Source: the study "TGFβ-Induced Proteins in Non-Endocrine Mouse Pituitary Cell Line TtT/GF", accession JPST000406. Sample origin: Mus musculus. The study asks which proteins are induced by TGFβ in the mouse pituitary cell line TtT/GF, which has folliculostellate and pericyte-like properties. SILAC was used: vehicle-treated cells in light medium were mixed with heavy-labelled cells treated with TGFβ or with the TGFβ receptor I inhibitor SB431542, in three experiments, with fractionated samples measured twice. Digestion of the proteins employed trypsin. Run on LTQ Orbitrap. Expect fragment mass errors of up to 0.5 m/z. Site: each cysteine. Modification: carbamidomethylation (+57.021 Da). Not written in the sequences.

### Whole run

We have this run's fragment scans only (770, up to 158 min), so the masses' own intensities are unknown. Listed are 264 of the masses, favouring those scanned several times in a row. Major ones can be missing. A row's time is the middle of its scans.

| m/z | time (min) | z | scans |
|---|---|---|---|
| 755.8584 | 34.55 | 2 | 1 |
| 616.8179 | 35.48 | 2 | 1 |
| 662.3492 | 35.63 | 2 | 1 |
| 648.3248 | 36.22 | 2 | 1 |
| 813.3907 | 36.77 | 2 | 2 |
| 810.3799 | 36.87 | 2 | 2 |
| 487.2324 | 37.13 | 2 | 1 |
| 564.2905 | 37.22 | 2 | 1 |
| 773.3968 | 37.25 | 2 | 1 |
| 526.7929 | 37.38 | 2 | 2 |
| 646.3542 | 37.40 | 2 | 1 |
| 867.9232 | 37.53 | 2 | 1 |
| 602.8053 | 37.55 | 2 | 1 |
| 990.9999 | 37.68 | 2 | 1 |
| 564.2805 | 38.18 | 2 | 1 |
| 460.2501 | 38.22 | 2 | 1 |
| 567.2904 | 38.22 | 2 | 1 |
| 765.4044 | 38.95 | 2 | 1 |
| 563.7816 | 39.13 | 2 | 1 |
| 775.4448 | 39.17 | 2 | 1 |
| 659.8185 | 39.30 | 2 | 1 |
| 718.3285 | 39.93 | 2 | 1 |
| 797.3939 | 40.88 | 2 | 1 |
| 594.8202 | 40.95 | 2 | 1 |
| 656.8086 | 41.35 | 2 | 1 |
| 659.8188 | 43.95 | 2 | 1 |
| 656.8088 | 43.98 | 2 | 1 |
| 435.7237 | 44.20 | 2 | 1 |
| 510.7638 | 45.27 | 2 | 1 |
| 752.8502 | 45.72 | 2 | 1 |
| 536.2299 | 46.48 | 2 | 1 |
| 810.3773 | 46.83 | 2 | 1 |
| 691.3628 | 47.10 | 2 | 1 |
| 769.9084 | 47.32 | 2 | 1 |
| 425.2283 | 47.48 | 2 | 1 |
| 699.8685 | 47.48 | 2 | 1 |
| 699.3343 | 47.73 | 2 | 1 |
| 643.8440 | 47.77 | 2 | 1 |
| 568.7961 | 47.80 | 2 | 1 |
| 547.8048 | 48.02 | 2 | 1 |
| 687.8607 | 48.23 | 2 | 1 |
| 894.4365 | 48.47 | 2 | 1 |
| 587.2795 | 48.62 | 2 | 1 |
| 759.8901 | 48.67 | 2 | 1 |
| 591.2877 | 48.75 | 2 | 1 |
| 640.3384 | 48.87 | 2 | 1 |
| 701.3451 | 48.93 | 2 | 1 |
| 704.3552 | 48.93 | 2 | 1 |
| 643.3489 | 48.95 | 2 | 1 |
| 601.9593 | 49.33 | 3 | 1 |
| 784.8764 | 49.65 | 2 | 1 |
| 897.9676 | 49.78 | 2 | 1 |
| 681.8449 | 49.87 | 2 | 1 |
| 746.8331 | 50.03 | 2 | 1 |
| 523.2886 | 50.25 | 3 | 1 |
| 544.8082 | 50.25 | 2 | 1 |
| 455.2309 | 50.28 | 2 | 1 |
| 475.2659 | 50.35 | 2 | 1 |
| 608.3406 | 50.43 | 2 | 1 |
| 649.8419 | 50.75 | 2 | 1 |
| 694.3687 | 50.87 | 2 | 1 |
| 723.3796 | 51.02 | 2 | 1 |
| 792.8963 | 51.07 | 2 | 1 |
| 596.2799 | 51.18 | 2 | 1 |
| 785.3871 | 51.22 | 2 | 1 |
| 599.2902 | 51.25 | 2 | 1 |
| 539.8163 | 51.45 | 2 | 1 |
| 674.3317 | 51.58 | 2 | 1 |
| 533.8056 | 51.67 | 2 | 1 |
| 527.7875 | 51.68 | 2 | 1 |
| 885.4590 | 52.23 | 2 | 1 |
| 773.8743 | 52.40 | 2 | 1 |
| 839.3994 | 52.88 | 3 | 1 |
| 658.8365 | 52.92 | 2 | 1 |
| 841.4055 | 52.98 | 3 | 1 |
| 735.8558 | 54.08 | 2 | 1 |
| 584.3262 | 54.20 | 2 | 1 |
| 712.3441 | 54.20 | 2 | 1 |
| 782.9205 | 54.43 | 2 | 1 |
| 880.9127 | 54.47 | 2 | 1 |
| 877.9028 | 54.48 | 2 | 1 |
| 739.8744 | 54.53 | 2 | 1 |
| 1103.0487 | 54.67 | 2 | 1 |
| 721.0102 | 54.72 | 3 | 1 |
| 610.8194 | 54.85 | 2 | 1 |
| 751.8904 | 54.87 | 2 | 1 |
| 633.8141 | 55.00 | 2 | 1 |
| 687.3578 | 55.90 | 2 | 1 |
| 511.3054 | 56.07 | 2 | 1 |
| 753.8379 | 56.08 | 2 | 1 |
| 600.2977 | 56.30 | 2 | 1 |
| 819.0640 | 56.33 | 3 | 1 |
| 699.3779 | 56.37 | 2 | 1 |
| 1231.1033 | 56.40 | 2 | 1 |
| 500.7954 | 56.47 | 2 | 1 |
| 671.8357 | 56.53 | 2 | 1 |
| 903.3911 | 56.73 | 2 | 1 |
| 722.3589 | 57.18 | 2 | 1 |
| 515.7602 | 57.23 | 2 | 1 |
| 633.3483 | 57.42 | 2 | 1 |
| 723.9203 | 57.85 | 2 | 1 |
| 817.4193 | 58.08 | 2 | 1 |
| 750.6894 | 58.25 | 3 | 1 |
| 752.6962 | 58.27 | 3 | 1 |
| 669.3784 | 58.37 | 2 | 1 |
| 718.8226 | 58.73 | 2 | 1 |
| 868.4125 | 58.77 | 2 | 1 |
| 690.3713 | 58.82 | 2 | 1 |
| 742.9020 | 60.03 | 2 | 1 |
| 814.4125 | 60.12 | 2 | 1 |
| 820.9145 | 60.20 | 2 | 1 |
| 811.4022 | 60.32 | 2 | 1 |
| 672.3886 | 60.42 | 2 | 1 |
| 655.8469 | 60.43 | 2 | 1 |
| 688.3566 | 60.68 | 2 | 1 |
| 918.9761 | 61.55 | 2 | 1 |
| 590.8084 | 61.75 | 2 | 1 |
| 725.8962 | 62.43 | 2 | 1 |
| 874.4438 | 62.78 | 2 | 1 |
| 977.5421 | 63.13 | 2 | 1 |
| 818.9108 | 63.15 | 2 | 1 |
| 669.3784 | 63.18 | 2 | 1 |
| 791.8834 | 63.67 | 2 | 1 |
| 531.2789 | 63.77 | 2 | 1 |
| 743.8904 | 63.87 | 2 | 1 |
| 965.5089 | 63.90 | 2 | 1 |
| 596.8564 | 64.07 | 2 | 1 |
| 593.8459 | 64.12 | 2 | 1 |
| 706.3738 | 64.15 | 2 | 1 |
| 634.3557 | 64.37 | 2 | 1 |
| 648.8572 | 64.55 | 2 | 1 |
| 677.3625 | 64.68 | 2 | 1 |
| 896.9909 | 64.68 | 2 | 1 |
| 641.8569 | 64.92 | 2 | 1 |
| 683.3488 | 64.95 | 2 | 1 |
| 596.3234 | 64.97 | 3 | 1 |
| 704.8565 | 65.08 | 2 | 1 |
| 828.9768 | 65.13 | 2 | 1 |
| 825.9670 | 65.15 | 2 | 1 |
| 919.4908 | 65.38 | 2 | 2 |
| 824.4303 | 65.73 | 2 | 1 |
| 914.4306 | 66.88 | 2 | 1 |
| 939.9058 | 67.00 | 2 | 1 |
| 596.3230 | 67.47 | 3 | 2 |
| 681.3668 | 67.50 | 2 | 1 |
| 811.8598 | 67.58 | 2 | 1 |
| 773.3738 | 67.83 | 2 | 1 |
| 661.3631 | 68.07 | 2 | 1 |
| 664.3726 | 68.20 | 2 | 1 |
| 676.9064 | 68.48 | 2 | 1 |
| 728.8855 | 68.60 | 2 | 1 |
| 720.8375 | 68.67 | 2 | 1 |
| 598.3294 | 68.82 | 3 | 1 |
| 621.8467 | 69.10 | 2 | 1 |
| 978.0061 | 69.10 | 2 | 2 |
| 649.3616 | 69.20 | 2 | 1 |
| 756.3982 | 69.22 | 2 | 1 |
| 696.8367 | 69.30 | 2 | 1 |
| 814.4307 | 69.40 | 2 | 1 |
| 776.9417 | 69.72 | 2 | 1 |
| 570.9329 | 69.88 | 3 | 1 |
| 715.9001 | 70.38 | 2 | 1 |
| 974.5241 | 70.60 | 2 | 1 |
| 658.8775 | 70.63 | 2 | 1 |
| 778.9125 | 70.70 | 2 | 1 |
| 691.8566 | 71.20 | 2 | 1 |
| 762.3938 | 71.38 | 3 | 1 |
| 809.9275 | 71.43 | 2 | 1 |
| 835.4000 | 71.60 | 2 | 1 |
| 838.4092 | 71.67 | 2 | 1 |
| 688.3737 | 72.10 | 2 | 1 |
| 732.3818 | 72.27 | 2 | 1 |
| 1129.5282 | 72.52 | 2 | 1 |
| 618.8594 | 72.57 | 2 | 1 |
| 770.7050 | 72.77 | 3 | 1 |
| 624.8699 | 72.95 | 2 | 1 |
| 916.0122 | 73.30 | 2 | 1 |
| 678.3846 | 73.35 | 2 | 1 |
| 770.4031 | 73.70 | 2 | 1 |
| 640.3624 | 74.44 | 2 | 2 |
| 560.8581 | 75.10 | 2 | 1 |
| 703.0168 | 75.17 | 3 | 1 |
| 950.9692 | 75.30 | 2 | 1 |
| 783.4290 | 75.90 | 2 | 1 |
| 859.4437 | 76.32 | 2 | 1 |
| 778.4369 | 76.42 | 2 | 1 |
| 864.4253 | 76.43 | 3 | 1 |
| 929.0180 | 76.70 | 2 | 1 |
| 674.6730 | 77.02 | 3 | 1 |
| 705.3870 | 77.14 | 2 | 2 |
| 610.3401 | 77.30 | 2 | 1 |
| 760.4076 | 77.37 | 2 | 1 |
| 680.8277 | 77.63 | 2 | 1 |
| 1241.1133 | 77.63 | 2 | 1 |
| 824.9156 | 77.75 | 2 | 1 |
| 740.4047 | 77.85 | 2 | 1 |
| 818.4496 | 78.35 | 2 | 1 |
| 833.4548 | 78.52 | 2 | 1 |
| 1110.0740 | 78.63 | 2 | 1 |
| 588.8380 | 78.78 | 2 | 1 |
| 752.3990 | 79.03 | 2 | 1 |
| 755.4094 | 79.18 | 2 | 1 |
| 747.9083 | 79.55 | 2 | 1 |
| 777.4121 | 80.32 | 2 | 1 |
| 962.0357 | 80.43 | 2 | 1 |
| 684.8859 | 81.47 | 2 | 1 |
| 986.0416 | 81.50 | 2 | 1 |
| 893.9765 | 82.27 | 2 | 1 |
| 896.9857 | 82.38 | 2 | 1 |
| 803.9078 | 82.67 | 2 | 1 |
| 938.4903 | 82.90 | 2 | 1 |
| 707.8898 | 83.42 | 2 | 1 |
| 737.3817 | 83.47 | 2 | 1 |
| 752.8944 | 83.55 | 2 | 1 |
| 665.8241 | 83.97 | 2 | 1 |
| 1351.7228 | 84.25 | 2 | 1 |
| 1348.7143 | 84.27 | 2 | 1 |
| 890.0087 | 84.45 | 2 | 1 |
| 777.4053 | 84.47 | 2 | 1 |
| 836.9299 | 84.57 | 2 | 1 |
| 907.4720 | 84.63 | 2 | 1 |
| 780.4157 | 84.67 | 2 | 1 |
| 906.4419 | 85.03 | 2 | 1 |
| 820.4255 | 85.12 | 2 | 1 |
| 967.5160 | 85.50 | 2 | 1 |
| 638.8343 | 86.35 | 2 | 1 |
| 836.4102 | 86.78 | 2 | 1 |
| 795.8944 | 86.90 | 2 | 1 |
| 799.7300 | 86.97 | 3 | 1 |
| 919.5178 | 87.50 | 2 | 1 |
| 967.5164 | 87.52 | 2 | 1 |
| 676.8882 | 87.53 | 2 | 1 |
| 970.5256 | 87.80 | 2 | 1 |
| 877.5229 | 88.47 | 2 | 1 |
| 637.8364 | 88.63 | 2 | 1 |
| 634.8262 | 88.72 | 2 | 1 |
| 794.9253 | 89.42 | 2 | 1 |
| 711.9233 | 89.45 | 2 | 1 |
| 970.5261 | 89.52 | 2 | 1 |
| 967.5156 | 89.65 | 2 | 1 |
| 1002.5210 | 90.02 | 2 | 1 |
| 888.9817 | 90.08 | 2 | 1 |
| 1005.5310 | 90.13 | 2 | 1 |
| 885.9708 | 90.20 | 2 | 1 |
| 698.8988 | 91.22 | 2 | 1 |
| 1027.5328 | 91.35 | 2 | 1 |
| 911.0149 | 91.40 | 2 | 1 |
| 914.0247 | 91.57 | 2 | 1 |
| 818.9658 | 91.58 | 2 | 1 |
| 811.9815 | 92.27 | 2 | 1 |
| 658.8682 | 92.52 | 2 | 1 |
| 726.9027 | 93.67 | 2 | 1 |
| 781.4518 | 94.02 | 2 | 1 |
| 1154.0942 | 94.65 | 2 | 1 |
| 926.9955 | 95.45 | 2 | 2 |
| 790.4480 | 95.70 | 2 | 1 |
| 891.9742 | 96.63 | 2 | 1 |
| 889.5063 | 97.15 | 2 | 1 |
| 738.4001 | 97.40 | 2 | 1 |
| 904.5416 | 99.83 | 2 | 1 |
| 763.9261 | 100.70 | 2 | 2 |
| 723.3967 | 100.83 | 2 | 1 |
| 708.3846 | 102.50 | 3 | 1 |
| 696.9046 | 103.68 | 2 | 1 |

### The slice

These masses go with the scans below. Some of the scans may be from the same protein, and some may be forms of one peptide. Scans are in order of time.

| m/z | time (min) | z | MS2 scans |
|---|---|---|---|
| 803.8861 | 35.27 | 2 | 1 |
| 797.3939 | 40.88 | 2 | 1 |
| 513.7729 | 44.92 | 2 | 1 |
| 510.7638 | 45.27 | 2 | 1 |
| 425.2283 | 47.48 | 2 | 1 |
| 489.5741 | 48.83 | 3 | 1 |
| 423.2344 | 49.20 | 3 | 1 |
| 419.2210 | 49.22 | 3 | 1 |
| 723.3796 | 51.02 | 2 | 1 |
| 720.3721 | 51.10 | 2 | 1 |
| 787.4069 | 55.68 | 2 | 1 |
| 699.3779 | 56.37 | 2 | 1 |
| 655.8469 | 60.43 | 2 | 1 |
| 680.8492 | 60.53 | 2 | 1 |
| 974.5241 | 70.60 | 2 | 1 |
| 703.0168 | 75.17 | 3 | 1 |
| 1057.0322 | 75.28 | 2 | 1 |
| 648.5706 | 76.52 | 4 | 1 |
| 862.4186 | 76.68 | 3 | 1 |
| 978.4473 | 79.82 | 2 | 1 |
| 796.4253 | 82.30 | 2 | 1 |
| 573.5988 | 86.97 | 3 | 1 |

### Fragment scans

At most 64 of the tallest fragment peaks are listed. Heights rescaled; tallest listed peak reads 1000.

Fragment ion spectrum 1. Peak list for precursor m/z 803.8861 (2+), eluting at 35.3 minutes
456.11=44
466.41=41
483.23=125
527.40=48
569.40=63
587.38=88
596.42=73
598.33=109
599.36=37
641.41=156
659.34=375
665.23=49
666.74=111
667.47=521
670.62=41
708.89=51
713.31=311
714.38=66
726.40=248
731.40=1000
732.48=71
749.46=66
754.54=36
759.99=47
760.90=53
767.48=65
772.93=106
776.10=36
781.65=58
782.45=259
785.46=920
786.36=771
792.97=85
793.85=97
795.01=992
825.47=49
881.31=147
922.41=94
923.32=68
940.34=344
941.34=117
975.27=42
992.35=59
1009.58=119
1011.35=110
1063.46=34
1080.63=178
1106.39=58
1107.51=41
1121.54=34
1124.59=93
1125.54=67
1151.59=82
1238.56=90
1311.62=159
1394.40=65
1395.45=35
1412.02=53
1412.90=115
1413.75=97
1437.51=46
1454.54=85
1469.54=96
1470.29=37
Peak identities: y4 at 483.23 | y5 +L at 596.42 | y6 +A at 667.47 | y7 +D at 782.45 | y8 +V at 881.31 | y9 +Q at 1009.58 | y10 +A at 1080.63 | y11 +A at 1151.59 | y12 +C at 1311.62 | y13 +T at 1412.90 | y14 +G at 1469.54 | b4 at 456.11 | b5 +A at 527.40 | b6 +A at 598.33 | b7 +Q at 726.40 | b8 +V at 825.47 | b9 +D at 940.34 | b10 +A at 1011.35 | b11 +L at 1124.59 | b12 +N at 1238.56 | b14 +SE at 1454.54 | y4-NH3 at 466.41 | y10-NH3 at 1063.46 | b9-H2O at 922.41 | b14-NH3 at 1437.51 | prec-H2O++ at 795.01 | b6 M+1 at 599.36 | b9 M+1 at 941.34 | b11 M+1 at 1125.54 | y13 M+1 at 1413.75
Call: HGTCAAQVDALNSEK(+6) (0.99)
From: Ribonuclease T2-B (Rnaset2b, C0HKG6)

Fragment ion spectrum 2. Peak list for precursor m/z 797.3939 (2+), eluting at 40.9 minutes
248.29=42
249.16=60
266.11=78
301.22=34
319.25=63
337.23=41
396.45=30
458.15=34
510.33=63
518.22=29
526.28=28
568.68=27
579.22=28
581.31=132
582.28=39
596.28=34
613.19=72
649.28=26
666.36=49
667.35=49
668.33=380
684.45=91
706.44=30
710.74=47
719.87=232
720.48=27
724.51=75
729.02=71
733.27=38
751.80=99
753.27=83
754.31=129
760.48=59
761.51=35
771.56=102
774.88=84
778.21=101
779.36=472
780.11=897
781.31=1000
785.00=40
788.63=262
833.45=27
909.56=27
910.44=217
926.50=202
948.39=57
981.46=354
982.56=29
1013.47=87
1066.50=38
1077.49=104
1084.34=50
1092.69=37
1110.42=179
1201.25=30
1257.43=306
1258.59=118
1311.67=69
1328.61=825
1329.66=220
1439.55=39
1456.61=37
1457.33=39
Peak identities: y4 at 510.33 | y5 +A at 581.31 | y6 +S at 668.33 | y7 +L at 781.31 | y8 +E at 910.44 | y9 +A at 981.46 | y10 +E at 1110.42 | y11 +F at 1257.43 | y12 +A at 1328.61 | y13 +Q at 1456.61 | y13++ at 729.02 | b2 +HQ at 266.11 | b3 +A at 337.23 | b5 +FE at 613.19 | b6 +A at 684.45 | b8 +EL at 926.50 | b9 +S at 1013.47 | b10 +A at 1084.34 | y12-NH3 at 1311.67 | y13-H2O++ at 719.87 | b2-NH3 at 249.16 | b3-H2O at 319.25 | b5-NH3 at 596.28 | b6-H2O at 666.36 | b6-NH3 at 667.35 | b10-H2O at 1066.50 | prec-H2O++ at 788.63 | y5 M+1 at 582.28 | y9 M+1 at 982.56 | y11 M+1 at 1258.59 | y12 M+1 at 1329.66
Call: HQAFEAELSANQSR(+6) (0.99)
From: Spectrin alpha chain, non-erythrocytic 1 (Sptan1, P16546)

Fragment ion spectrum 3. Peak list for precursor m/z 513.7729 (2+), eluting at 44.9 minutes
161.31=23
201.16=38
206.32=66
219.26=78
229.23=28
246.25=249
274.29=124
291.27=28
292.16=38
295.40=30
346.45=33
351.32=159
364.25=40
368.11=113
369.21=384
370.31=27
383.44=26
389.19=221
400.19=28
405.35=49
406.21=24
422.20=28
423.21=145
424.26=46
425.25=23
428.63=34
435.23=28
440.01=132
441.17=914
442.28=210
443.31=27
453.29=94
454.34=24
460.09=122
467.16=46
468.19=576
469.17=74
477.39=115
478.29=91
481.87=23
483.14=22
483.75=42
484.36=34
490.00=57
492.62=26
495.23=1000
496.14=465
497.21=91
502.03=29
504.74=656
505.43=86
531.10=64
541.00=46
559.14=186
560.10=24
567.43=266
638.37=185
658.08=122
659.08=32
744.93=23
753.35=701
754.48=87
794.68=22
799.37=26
Peak identities: y3 +STR(+6) at 369.21 | y4 +V at 468.19 | y5 +V at 567.43 | y6 +A at 638.37 | y7 +D at 753.35 | b2 +CL at 274.29 | b3 +D at 389.19 | b4 +A at 460.09 | b5 +V at 559.14 | b6 +V at 658.08 | y3-H2O at 351.32 | a2 at 246.25 | prec-H2O++ at 504.74 | y3 M+1 at 370.31 | y4 M+1 at 469.17 | b5 M+1 at 560.10 | b6 M+1 at 659.08 | y7 M+1 at 754.48
Call: CLDAVVSTR(+6) (0.99)
From: Cullin-associated NEDD8-dissociated protein 1 (Cand1, Q6ZQ38)

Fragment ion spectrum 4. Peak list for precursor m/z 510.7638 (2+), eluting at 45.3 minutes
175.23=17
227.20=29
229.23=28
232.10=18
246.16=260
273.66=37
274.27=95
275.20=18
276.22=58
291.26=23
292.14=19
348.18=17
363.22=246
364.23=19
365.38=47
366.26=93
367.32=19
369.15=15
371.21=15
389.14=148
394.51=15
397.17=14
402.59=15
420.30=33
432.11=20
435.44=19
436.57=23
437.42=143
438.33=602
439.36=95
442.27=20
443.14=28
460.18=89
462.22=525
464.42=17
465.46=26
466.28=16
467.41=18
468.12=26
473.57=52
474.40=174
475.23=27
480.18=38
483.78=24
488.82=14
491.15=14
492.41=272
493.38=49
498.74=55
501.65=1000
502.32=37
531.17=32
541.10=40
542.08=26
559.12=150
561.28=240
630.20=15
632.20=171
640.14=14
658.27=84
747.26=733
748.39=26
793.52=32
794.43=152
Relative to scan 3, the neutral mass is about 6.02 Da lighter. Shared peaks include scan 3's b2, b3, b4, b5 and b6. Moved by the same mass: that scan's y3 to 363.22, y4 to 462.22, y5 to 561.28, y6 to 632.20, y7 to 747.26.
Peak identities: y2 +TR at 276.22 | y3 +S at 363.22 | y4 +V at 462.22 | y5 +V at 561.28 | y6 +A at 632.20 | y7 +D at 747.26 | b2 +CL at 274.27 | b3 +D at 389.14 | b4 +A at 460.18 | b5 +V at 559.12 | b6 +V at 658.27 | b4-H2O at 442.27 | b5-H2O at 541.10 | a2 at 246.16 | a5 at 531.17 | prec-H2O++ at 501.65 | y3 M+1 at 364.23 | y7 M+1 at 748.39
Call: CLDAVVSTR (0.99)
From: Cullin-associated NEDD8-dissociated protein 1 (Cand1, Q6ZQ38)

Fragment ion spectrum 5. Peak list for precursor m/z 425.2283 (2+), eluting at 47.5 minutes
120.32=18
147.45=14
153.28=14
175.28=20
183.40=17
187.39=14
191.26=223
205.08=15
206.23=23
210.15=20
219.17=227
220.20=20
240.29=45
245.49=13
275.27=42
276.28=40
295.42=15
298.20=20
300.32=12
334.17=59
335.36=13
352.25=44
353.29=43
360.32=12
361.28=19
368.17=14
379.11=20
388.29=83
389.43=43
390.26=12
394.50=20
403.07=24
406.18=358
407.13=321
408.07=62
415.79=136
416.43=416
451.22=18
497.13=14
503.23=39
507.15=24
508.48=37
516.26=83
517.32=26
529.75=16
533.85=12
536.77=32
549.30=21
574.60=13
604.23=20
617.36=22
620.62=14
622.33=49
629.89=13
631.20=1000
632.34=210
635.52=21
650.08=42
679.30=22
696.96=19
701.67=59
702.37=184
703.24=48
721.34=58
Peak identities: y2 +SK(+6) at 240.29 | y3 +I at 353.29 | y4 +Y at 516.26 | y5 +D at 631.20 | y6 +A at 702.37 | b2 +FA at 219.17 | b3 +D at 334.17 | b6-H2O at 679.30 | a2 at 191.26 | prec-H2O++ at 416.43 | y4 M+1 at 517.32 | y5 M+1 at 632.34 | y6 M+1 at 703.24
Call: FADYISK(+6) (0.99)
From: PRA1 family protein 3 (Arl6ip5, Q8R5J9)

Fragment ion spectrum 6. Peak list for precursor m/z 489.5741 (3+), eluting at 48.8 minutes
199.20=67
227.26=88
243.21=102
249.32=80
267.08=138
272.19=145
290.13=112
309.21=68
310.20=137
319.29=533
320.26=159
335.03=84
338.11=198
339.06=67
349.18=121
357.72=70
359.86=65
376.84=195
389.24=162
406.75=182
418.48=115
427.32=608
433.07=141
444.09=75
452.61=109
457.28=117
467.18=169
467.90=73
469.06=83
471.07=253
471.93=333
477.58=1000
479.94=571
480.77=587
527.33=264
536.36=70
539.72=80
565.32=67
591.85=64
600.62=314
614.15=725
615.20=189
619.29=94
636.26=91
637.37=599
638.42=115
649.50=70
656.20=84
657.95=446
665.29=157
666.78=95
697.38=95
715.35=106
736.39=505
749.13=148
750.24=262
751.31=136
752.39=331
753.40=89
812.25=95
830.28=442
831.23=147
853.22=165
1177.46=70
Peak identities: y2 +HK(+6) at 290.13 | y3 +V at 389.24 | y5 +FT at 637.37 | y5++ at 319.29 | y6 +D at 752.39 | y6++ at 376.84 | y7++ +T at 427.32 | y9++ +FE at 565.32 | y10++ +A at 600.62 | y11++ +E at 665.29 | y11+++ at 444.09 | b2 +HE at 267.08 | b3 +A at 338.11 | b4++ +F at 243.21 | b5 +E at 614.15 | b6 +T at 715.35 | b7 +D at 830.28 | b9++ +FT at 539.72 | b10 +V at 1177.46 | b11++ +H at 657.95 | y2-H2O at 272.19 | y5-H2O at 619.29 | y10-H2O++ at 591.85 | b4-H2O at 467.18 | b6-H2O++ at 349.18 | b7-H2O at 812.25 | b7-H2O++ at 406.75 | b5 M+1 at 615.20 | y5 M+1 at 638.42 | y6 M+1 at 753.40 | b7 M+1 at 831.23
Call: HEAFETDFTVHK(+6) (0.99)
From: Spectrin alpha chain, non-erythrocytic 1 (Sptan1, P16546)

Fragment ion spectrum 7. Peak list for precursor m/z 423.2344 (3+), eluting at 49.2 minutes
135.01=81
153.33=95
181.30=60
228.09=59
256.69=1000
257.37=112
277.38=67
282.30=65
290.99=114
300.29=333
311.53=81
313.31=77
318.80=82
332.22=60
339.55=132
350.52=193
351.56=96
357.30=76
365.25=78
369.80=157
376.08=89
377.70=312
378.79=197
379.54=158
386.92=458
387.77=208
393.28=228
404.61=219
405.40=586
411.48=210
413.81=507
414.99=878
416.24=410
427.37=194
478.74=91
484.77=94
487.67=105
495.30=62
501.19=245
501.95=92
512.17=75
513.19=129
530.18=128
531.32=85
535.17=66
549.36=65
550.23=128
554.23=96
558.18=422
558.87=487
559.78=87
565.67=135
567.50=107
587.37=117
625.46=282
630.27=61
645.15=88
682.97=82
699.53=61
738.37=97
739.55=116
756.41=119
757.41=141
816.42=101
Peak identities: y1 +K(+6) at 153.33 | y4 +DFD at 530.18 | y6 +LI at 756.41 | y8++ +PD at 484.77 | y9+++ +R(+6) at 377.70 | b2 +HR(+6) at 300.29 | b4++ +PD at 256.69 | b5 +L at 625.46 | b6 +I at 738.37 | b8++ +DF at 501.19 | b9++ +D at 558.18 | b2-H2O at 282.30 | b4-NH3 at 495.30 | b9-H2O++ at 549.36 | b6++ or y6-H2O++ at 369.80 | b7++ or y7-H2O++ at 427.37
Call: HR(+6)PDLIDFDK(+6) (0.99)
From: Spectrin beta chain, non-erythrocytic 1 (Sptbn1, Q62261) (or a close relative)

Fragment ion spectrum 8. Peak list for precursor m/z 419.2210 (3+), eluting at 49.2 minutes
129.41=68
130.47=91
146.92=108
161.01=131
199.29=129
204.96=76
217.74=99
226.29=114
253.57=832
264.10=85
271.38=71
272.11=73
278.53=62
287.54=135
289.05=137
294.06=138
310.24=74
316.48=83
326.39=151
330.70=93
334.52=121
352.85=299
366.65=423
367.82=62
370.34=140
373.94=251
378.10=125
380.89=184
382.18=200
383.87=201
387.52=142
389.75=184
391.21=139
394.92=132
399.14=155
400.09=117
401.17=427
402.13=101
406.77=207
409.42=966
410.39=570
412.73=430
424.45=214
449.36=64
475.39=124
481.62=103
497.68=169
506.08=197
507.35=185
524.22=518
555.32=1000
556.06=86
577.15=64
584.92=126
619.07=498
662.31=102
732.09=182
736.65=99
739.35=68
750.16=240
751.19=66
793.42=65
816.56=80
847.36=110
Peak identities: y1 +K at 146.92 | y3++ +FD at 204.96 | y4 +D at 524.22 | y6 +LI at 750.16 | y8++ +PD at 481.62 | b2 +HR at 294.06 | b4 +PD at 506.08 | b4++ at 253.57 | b5 +L at 619.07 | b6++ +I at 366.65 | b7 +D at 847.36 | b8++ +F at 497.68 | b9++ +D at 555.32 | y6 M+1 at 751.19
Call: HRPDLIDFDK (0.99)
From: Spectrin beta chain, non-erythrocytic 1 (Sptbn1, Q62261) (or a close relative)

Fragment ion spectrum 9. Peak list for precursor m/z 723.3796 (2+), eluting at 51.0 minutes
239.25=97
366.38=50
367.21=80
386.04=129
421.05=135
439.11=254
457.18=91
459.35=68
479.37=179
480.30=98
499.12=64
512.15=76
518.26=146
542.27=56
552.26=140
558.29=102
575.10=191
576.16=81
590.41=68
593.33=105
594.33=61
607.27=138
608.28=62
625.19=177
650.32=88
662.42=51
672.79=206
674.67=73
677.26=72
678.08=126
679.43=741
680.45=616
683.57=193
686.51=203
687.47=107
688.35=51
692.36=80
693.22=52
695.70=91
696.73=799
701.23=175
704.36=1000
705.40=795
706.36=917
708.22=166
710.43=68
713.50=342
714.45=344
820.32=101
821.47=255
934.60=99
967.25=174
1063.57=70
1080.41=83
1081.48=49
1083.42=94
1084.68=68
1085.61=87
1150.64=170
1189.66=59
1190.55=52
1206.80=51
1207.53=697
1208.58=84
Peak identities: y3 +QGR(+6) at 366.38 | y4 +L at 479.37 | y6 +ND at 708.22 | y7 +I at 821.47 | y8 +I at 934.60 | y10 +SE at 1150.64 | y11 +G at 1207.53 | y12++ +H at 672.79 | b2 +TH at 239.25 | b5 +GSE at 512.15 | b6 +I at 625.19 | b9 +IND at 967.25 | b10 +L at 1080.41 | y11-H2O at 1189.66 | b6-H2O at 607.27 | a7 at 710.43 | prec-H2O++ at 714.45 | b6-H2O M+1 at 608.28 | b10 M+1 at 1081.48
Call: THGSEIINDLQGR(+6) (0.99)
From: Rho-associated protein kinase 2 (Rock2, P70336)

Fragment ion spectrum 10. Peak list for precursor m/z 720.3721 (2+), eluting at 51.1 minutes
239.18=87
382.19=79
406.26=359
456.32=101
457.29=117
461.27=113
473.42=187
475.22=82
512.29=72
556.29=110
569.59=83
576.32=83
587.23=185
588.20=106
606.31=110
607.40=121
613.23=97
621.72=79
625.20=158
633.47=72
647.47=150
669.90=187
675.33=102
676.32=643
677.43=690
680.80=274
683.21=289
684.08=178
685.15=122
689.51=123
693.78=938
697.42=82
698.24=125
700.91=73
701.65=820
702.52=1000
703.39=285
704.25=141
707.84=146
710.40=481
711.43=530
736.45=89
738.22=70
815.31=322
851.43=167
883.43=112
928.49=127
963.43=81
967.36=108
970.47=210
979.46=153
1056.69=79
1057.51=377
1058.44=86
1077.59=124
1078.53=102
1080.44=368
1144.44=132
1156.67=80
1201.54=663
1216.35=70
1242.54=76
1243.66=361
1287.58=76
Compared with scan 9, the neutral mass is about 6.01 Da lighter. The peaks in common include scan 9's b2, b5, b6, b9 and b10. Moved by the same mass: that scan's y6 to 702.52, y7 to 815.31, y8 to 928.49, y10 to 1144.44, y11 to 1201.54.
Peak identities: y5 at 588.20 | y6 +N at 702.52 | y7 +I at 815.31 | y8 +I at 928.49 | y9 +E at 1057.51 | y10 +S at 1144.44 | y11 +G at 1201.54 | y12++ +H at 669.90 | b2 +TH at 239.18 | b5 +GSE at 512.29 | b6 +I at 625.20 | b7 +I at 738.22 | b9 +ND at 967.36 | b10 +L at 1080.44 | b12++ +QG at 633.47 | prec-H2O++ at 711.43 | y6 M+1 at 703.39 | y9 M+1 at 1058.44
Call: THGSEIINDLQGR (0.99)
From: Rho-associated protein kinase 2 (Rock2, P70336)

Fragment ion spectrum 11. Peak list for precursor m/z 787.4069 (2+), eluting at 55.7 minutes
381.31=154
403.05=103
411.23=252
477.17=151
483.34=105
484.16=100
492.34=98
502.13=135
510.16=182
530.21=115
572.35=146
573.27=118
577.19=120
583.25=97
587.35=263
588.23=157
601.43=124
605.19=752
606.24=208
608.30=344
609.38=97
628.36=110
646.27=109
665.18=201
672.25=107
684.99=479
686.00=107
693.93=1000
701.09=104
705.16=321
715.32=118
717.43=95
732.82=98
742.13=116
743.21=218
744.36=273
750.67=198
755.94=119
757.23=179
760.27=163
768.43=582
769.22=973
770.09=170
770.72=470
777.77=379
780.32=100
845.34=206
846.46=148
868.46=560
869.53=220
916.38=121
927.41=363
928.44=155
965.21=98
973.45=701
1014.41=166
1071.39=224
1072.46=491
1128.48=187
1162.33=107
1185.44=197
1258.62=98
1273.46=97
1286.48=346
Peak identities: y5 at 483.34 | y6 +Y at 646.27 | y7 +A at 717.43 | y8 +Q at 845.34 | y9 +A at 916.38 | y10 +G at 973.45 | y11 +V at 1072.46 | y13 +DV at 1286.48 | y14++ +G at 672.25 | b4 at 403.05 | b5 +V at 502.13 | b6 +V at 601.43 | b12 at 1162.33 | b6-H2O at 583.25
Call: MVGDVVGAQAYASTAK(+6) (0.99)
From: Interferon-induced transmembrane protein 2 (Ifitm2, Q99J93)

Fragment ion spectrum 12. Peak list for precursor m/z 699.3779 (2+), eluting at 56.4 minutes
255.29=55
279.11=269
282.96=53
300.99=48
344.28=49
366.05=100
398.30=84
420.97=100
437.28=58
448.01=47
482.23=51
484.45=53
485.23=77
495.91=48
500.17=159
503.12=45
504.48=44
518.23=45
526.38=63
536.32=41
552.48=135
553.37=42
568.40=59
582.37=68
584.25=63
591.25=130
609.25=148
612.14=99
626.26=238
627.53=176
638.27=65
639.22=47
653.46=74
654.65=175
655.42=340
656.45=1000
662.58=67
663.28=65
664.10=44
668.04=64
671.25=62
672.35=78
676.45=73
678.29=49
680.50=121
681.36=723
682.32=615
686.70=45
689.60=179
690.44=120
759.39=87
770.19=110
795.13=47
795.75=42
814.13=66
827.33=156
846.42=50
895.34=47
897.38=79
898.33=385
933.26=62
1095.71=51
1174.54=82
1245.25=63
Peak identities: y6 at 552.48 | y9 +MGS at 827.33 | y10 +A at 898.33 | y13++ +IGI at 591.25 | b5 at 500.17 | b8 +AMG at 759.39 | b9 +S at 846.42 | b13 at 1174.54 | y8-H2O at 678.29 | b5-H2O at 482.23
Call: SEIGIAMGSGTAVAK(+6) (0.99)
From: Sarcoplasmic/endoplasmic reticulum calcium ATPase 2 (Atp2a2, O55143)

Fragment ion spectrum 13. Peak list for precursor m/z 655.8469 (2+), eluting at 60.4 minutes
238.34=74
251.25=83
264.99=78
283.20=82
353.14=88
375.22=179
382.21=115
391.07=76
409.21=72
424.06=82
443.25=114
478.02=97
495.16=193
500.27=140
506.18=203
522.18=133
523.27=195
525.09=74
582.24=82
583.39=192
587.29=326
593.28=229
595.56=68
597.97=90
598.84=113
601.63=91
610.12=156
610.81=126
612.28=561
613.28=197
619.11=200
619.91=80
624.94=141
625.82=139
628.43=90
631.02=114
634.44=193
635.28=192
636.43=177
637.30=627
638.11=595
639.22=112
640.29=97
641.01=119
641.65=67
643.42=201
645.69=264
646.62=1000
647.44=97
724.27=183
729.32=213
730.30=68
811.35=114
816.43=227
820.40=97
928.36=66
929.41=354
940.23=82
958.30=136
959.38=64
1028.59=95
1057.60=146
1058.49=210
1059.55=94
Peak identities: y2 +GR(+6) at 238.34 | y3 +D at 353.14 | y4 +F at 500.27 | y5 +S at 587.29 | y7 +AA at 729.32 | y8 +S at 816.43 | y9 +L at 929.41 | y10 +V at 1028.59 | y12++ +PA at 598.84 | b3 +NPA at 283.20 | b4 +V at 382.21 | b5 +L at 495.16 | b6 +S at 582.24 | b8 +AA at 724.27 | b9 +S at 811.35 | b10 +F at 958.30 | b3-H2O at 264.99 | prec-H2O++ at 646.62 | y7 M+1 at 730.30 | b10 M+1 at 959.38
Call: NPAVLSAASFDGR(+6) (0.99)
From: Protein transport protein Sec31A (Sec31a, Q3UPL0)

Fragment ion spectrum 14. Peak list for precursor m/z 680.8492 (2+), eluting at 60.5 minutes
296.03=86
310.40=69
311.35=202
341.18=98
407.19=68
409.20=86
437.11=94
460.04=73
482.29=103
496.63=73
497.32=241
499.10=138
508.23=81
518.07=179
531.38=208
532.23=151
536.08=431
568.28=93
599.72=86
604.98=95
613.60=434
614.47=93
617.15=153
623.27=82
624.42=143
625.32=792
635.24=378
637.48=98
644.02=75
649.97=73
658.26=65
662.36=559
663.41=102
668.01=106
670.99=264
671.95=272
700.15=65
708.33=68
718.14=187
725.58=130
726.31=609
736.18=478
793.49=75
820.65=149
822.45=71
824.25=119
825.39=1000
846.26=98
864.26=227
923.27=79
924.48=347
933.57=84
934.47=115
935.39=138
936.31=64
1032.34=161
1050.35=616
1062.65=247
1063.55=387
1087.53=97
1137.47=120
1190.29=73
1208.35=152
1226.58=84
Peak identities: y3 +SAK(+6) at 311.35 | y4 +W at 497.32 | y5 +A at 568.28 | y6 +G at 625.32 | y7 +T at 726.31 | y8 +V at 825.39 | y9 +V at 924.48 | y10 +Y at 1087.53 | y12++ +AD at 637.48 | b4 at 437.11 | b5 +V at 536.08 | b6 +V at 635.24 | b7 +T at 736.18 | b8 +G at 793.49 | b9 +A at 864.26 | b10 +W at 1050.35 | b11 +S at 1137.47 | b12 +A at 1208.35 | b5-H2O at 518.07 | b6-H2O at 617.15 | b7-H2O at 718.14 | b9-H2O at 846.26 | b10-H2O at 1032.34 | b12-H2O at 1190.29 | a4 at 409.20 | a5 at 508.23 | prec-H2O++ at 671.95
Call: SADYVVTGAWSAK(+6) (0.99)
From: Phosphoserine aminotransferase (Psat1, Q99K85)

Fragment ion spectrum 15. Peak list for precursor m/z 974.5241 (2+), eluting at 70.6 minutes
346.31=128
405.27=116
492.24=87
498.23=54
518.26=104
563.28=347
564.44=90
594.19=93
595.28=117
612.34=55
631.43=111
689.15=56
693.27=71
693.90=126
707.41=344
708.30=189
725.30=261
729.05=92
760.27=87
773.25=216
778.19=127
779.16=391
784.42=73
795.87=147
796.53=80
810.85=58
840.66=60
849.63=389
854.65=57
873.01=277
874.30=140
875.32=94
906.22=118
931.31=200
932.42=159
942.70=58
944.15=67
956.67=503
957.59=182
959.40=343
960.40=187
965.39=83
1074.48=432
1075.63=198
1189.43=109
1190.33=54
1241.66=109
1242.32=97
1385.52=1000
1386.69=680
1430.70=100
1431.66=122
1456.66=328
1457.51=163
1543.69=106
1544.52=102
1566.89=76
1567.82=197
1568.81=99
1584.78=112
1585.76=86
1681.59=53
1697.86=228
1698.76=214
Peak identities: y3 +HSR(+6) at 405.27 | y4 +L at 518.26 | y5 +I at 631.43 | y6 +E at 760.27 | y8 +AQ at 959.40 | y9 +D at 1074.48 | y10 +D at 1189.43 | y10++ at 595.28 | y12 +PV at 1385.52 | y12++ at 693.27 | y13 +A at 1456.66 | y13++ at 729.05 | y14 +Q at 1584.78 | y15 +L at 1697.86 | y15++ at 849.63 | y16++ +L at 906.22 | b4 at 492.24 | b5 +A at 563.28 | b8 +PVD at 874.30 | b13 at 1430.70 | b14 +L at 1543.69 | y14-H2O at 1566.89 | b3-H2O at 346.31 | prec-H2O++ at 965.39 | b5 M+1 at 564.44 | b8 M+1 at 875.32 | y8 M+1 at 960.40 | y9 M+1 at 1075.63 | y10 M+1 at 1190.33 | y12 M+1 at 1386.69 | y13 M+1 at 1457.51 | b14 M+1 at 1544.52 | y14 M+1 at 1585.76 | y15 M+1 at 1698.76
Call: HLLQAPVDDAQEILHSR(+6) (0.99)
From: Protein transport protein Sec23A (Sec23a, Q01405)

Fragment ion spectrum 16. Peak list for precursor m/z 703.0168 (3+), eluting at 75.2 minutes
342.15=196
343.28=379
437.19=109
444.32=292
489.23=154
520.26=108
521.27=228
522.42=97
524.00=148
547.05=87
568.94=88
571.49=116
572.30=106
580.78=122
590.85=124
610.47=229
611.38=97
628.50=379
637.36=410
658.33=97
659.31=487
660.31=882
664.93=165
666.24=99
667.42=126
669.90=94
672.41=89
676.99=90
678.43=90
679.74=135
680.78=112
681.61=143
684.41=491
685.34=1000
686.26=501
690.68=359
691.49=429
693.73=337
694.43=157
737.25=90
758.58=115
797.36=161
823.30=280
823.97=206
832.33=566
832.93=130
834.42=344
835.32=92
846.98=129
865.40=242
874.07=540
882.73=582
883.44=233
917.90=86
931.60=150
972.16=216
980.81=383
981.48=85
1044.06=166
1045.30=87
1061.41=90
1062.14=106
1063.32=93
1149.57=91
Peak identities: y3 +PVK at 343.28 | y4 +T at 444.32 | y7 +DQF at 834.42 | y11++ at 676.99 | y18+++ at 660.31 | b7 at 684.41 | b9 +AQ at 883.44 | b10++ +Y at 524.00 | b11++ +N at 580.78 | b12++ +L at 637.36 | b15++ +DQF at 832.33 | b16++ +T at 882.73 | b17++ +P at 931.60 | b9-H2O at 865.40 | b12-H2O++ at 628.50 | b16-H2O++ at 874.07 | b18-H2O++ at 972.16 | b18++ or y18-H2O++ at 980.81 | y7 M+1 at 835.32
Call: EGAAHAFAQYNLDQFTPVK (0.99)
From: F-actin-capping protein subunit alpha-2 (Capza2, P47754)

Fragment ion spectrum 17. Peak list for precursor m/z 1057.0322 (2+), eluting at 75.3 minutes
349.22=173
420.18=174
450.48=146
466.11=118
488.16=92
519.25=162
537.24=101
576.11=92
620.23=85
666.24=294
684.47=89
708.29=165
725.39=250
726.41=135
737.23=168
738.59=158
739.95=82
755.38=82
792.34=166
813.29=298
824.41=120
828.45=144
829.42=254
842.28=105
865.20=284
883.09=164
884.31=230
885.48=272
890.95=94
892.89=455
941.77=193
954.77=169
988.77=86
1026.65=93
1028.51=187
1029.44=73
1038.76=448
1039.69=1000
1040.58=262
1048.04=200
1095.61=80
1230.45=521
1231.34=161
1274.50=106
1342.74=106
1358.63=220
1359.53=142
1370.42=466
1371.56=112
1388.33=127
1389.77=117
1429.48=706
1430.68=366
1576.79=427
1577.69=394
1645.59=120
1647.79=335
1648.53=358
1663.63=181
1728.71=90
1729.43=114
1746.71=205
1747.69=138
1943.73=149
Peak identities: y3 +PVK(+6) at 349.22 | y6 +QFT at 725.39 | y10 at 1230.45 | y11 +Q at 1358.63 | y12 +A at 1429.48 | y13 +F at 1576.79 | y14 +A at 1647.79 | y14++ at 824.41 | y15++ +H at 892.89 | b5 at 466.11 | b6 +A at 537.24 | b8 +FA at 755.38 | b15 at 1663.63 | b16++ +T at 883.09 | y6-NH3 at 708.29 | b6-H2O at 519.25 | b7-H2O at 666.24 | b8-H2O at 737.23 | b15-H2O at 1645.59 | b16-H2O at 1746.71 | b18-NH3 at 1943.73 | prec-H2O++ at 1048.04 | y6 M+1 at 726.41 | y10 M+1 at 1231.34 | y11 M+1 at 1359.53 | y13 M+1 at 1577.69
Call: EGAAHAFAQYNLDQFTPVK(+6) (0.99)
From: F-actin-capping protein subunit alpha-2 (Capza2, P47754)

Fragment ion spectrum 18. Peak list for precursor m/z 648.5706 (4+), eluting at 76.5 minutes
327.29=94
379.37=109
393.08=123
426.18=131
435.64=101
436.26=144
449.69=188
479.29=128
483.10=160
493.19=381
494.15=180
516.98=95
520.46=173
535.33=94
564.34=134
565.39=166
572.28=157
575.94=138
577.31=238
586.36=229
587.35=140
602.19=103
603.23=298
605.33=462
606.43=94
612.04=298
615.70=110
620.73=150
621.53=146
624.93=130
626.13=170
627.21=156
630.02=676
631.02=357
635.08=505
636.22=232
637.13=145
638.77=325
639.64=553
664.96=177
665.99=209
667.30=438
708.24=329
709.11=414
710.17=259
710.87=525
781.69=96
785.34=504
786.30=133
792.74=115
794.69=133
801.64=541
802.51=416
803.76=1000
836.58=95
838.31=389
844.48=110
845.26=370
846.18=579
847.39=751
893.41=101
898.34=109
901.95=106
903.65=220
Peak identities: y5 at 483.10 | y13++ at 667.30 | y14++ +S at 710.87 | y15++ +W at 803.76 | y16++ +S at 847.39 | b8 at 785.34 | b9++ +I at 449.69 | b10++ +S at 493.19 | b11++ +W at 586.36 | b12++ +S at 630.02 | b9 or b17++ at 898.34 | b8 M+1 at 786.30
Call: AHDGGIYAISWSPDSTHLLSASGDK(+6) (0.90)
From: WD repeat-containing protein 1 (Wdr1, O88342)

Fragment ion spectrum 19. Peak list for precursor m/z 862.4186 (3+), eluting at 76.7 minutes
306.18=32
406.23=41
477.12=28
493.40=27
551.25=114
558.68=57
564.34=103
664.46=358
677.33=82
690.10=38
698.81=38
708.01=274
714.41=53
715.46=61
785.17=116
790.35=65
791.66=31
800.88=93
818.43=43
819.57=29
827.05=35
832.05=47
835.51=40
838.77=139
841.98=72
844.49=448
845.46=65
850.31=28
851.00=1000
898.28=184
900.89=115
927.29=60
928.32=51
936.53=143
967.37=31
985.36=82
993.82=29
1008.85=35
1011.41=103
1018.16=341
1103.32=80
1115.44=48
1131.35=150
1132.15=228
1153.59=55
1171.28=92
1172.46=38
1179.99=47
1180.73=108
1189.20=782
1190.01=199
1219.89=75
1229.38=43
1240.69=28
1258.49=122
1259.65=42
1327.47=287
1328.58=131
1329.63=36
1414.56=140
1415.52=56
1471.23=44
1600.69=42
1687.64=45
Relative to scan 18, the neutral mass is about 6.02 Da lighter. Recurring here: that scan's b8 and b10++. Shifted by that mass, divided by the ion's charge: that scan's y5 to 477.12, y13++ to 664.46, y14++ to 708.01, y15++ to 800.88, y16++ to 844.49.
Peak identities: y4 at 406.23 | y5 +A at 477.12 | y6 +S at 564.34 | y7 +L at 677.33 | y8 +L at 790.35 | y9 +H at 927.29 | y11 +ST at 1115.44 | y13 +PD at 1327.47 | y13++ at 664.46 | y14 +S at 1414.56 | y14++ at 708.01 | y15 +W at 1600.69 | y15++ at 800.88 | y16 +S at 1687.64 | y16++ at 844.49 | y17++ +I at 900.89 | y18++ +A at 936.53 | y19++ +Y at 1018.16 | y21++ +GI at 1103.32 | y22++ +G at 1131.35 | y23++ +D at 1189.20 | y24+++ +H at 838.77 | b6 at 551.25 | b8 +YA at 785.17 | b10 +IS at 985.36 | b10++ at 493.40 | b11 +W at 1171.28 | b12 +S at 1258.49 | b24++ at 1219.89 | y14-H2O++ at 698.81 | y19-H2O++ at 1008.85 | y23-H2O++ at 1179.99 | b10-H2O at 967.37 | b9 or b17++ at 898.28 | b19++ or y10-NH3 at 1011.41 | b11 M+1 at 1172.46 | b12 M+1 at 1259.65 | y13 M+1 at 1328.58 | y14 M+1 at 1415.52
Call: AHDGGIYAISWSPDSTHLLSASGDK (0.99)
From: WD repeat-containing protein 1 (Wdr1, O88342)

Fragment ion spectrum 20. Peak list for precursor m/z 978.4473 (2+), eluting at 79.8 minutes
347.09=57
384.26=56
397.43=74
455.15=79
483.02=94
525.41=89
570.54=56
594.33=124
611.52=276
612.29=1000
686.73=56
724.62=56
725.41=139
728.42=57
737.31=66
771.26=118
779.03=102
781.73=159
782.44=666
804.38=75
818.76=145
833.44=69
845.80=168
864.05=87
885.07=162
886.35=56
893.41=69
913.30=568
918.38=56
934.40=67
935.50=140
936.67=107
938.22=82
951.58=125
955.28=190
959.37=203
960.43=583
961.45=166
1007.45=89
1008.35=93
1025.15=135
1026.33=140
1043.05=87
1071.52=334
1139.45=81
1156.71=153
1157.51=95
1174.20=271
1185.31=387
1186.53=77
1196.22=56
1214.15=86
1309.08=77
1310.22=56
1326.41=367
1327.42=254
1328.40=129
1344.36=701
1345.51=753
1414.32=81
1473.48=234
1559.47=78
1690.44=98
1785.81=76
Peak identities: y4 at 525.41 | y5 +S at 612.29 | y6 +I at 725.41 | y7 +G at 782.44 | y8 +M at 913.30 | y10 +SA at 1071.52 | y11 +N at 1185.31 | y12 +C at 1345.51 | y13 +Q at 1473.48 | y13++ at 737.31 | y14++ +Y at 818.76 | b4 at 483.02 | b6 +QC at 771.26 | b7 +N at 885.07 | b9 +SA at 1043.05 | b10 +M at 1174.20 | b12 +GI at 1344.36 | b14 +SQ at 1559.47 | b15 +M at 1690.44 | y13-H2O++ at 728.42 | b8-NH3 at 955.28 | b9-H2O at 1025.15 | b9-NH3 at 1026.33 | b11-NH3 at 1214.15 | b12-H2O at 1326.41 | b13-NH3 at 1414.32 | b16-H2O at 1785.81 | a4 at 455.15 | y5-H2O or b5-NH3 at 594.33 | b12-H2O M+1 at 1327.42
Call: FGDYQCNSAMGISQMLK(+6) (0.99)
From: Arginine--tRNA ligase, cytoplasmic (Rars1, Q9D0I9)

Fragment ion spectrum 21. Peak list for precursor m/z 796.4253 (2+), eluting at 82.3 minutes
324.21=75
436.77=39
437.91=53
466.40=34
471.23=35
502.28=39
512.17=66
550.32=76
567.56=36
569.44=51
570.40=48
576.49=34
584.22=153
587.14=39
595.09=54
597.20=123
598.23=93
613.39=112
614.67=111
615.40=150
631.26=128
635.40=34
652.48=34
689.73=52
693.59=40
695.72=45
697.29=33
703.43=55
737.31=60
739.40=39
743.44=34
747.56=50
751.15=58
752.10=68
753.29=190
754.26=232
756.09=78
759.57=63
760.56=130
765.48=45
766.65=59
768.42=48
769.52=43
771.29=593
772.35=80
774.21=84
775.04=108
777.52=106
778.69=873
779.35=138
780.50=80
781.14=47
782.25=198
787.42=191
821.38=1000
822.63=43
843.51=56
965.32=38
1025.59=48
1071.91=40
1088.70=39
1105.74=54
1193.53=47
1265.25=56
Peak identities: y4 at 512.17 | y7 +PPD at 821.38 | y10 +GNI at 1105.74 | b7 at 771.29 | b11 at 1193.53 | b7-H2O at 753.29 | b7-NH3 at 754.26 | prec-H2O++ at 787.42 | b7 M+1 at 772.35
Call: NVLCGNIPPDLFAR(+6) (0.99)
From: Transcription elongation factor A protein 1 (Tcea1, P10711)

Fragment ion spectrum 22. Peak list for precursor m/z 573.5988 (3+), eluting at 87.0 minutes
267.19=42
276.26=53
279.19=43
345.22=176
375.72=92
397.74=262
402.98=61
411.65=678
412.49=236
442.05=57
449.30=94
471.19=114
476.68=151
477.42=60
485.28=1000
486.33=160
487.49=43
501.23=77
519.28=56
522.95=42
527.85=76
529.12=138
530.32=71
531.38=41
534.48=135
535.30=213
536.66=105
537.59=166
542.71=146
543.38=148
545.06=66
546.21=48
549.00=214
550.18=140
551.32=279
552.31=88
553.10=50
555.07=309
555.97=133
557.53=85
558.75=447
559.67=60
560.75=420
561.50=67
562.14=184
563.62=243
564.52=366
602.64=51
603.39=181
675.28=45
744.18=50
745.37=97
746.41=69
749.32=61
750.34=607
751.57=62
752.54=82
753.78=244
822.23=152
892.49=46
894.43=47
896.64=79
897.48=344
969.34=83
Peak identities: y5 at 603.39 | y6 +F at 750.34 | y6++ at 375.72 | y7 +F at 897.48 | y7++ at 449.30 | y8++ +F at 522.95 | y12++ at 753.78 | b6 at 675.28 | b7 +F at 822.23 | b7++ at 411.65 | b8 +F at 969.34 | b8++ at 485.28 | b9++ +F at 558.75 | y2-NH3 at 267.19
Call: DPPHNNFFFFDGMK(+6) (0.90)
From: SUMO-activating enzyme subunit 1 (Sae1, Q9R1T2)

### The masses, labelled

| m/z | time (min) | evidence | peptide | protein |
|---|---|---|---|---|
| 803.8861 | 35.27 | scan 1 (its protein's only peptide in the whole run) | HGTCAAQVDALNSEK(+6) | Rnaset2b (rests on one peptide) |
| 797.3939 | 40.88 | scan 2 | HQAFEAELSANQSR(+6) | Sptan1 |
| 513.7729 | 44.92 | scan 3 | CLDAVVSTR(+6) | Cand1 |
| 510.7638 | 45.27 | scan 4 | CLDAVVSTR | Cand1 |
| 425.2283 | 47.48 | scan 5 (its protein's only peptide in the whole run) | FADYISK(+6) | Arl6ip5 (rests on one peptide) |
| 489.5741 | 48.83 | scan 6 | HEAFETDFTVHK(+6) | Sptan1 |
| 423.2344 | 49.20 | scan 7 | HR(+6)PDLIDFDK(+6) | Sptbn1 (or a close relative) |
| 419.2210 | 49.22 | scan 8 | HRPDLIDFDK | Sptbn1 (or a close relative) |
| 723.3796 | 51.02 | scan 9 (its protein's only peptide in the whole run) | THGSEIINDLQGR(+6) | Rock2 (rests on one peptide) |
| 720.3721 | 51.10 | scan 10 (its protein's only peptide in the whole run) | THGSEIINDLQGR | Rock2 (rests on one peptide) |
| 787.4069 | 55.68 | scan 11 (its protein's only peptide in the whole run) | MVGDVVGAQAYASTAK(+6) | Ifitm2 (rests on one peptide) |
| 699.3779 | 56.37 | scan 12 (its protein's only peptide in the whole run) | SEIGIAMGSGTAVAK(+6) | Atp2a2 (rests on one peptide) |
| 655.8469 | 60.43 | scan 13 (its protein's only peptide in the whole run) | NPAVLSAASFDGR(+6) | Sec31a (rests on one peptide) |
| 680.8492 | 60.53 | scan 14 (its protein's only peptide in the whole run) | SADYVVTGAWSAK(+6) | Psat1 (rests on one peptide) |
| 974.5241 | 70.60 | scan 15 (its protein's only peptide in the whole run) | HLLQAPVDDAQEILHSR(+6) | Sec23a (rests on one peptide) |
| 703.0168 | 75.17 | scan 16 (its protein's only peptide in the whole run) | EGAAHAFAQYNLDQFTPVK | Capza2 (rests on one peptide) |
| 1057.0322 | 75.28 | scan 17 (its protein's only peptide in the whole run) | EGAAHAFAQYNLDQFTPVK(+6) | Capza2 (rests on one peptide) |
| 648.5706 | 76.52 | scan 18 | AHDGGIYAISWSPDSTHLLSASGDK(+6) | Wdr1 |
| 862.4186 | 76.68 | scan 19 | AHDGGIYAISWSPDSTHLLSASGDK | Wdr1 |
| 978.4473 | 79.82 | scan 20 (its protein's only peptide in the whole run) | FGDYQCNSAMGISQMLK(+6) | Rars1 (rests on one peptide) |
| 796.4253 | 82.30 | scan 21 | NVLCGNIPPDLFAR(+6) | Tcea1 |
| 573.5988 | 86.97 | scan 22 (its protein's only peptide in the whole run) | DPPHNNFFFFDGMK(+6) | Sae1 (rests on one peptide) |

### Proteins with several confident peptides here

- Scans 2 and 6: 2 peptides of Spectrin alpha chain, non-erythrocytic 1 (Sptan1, P16546). These scans cover residues 614-627 and 1912-1923 of its 2472 residues.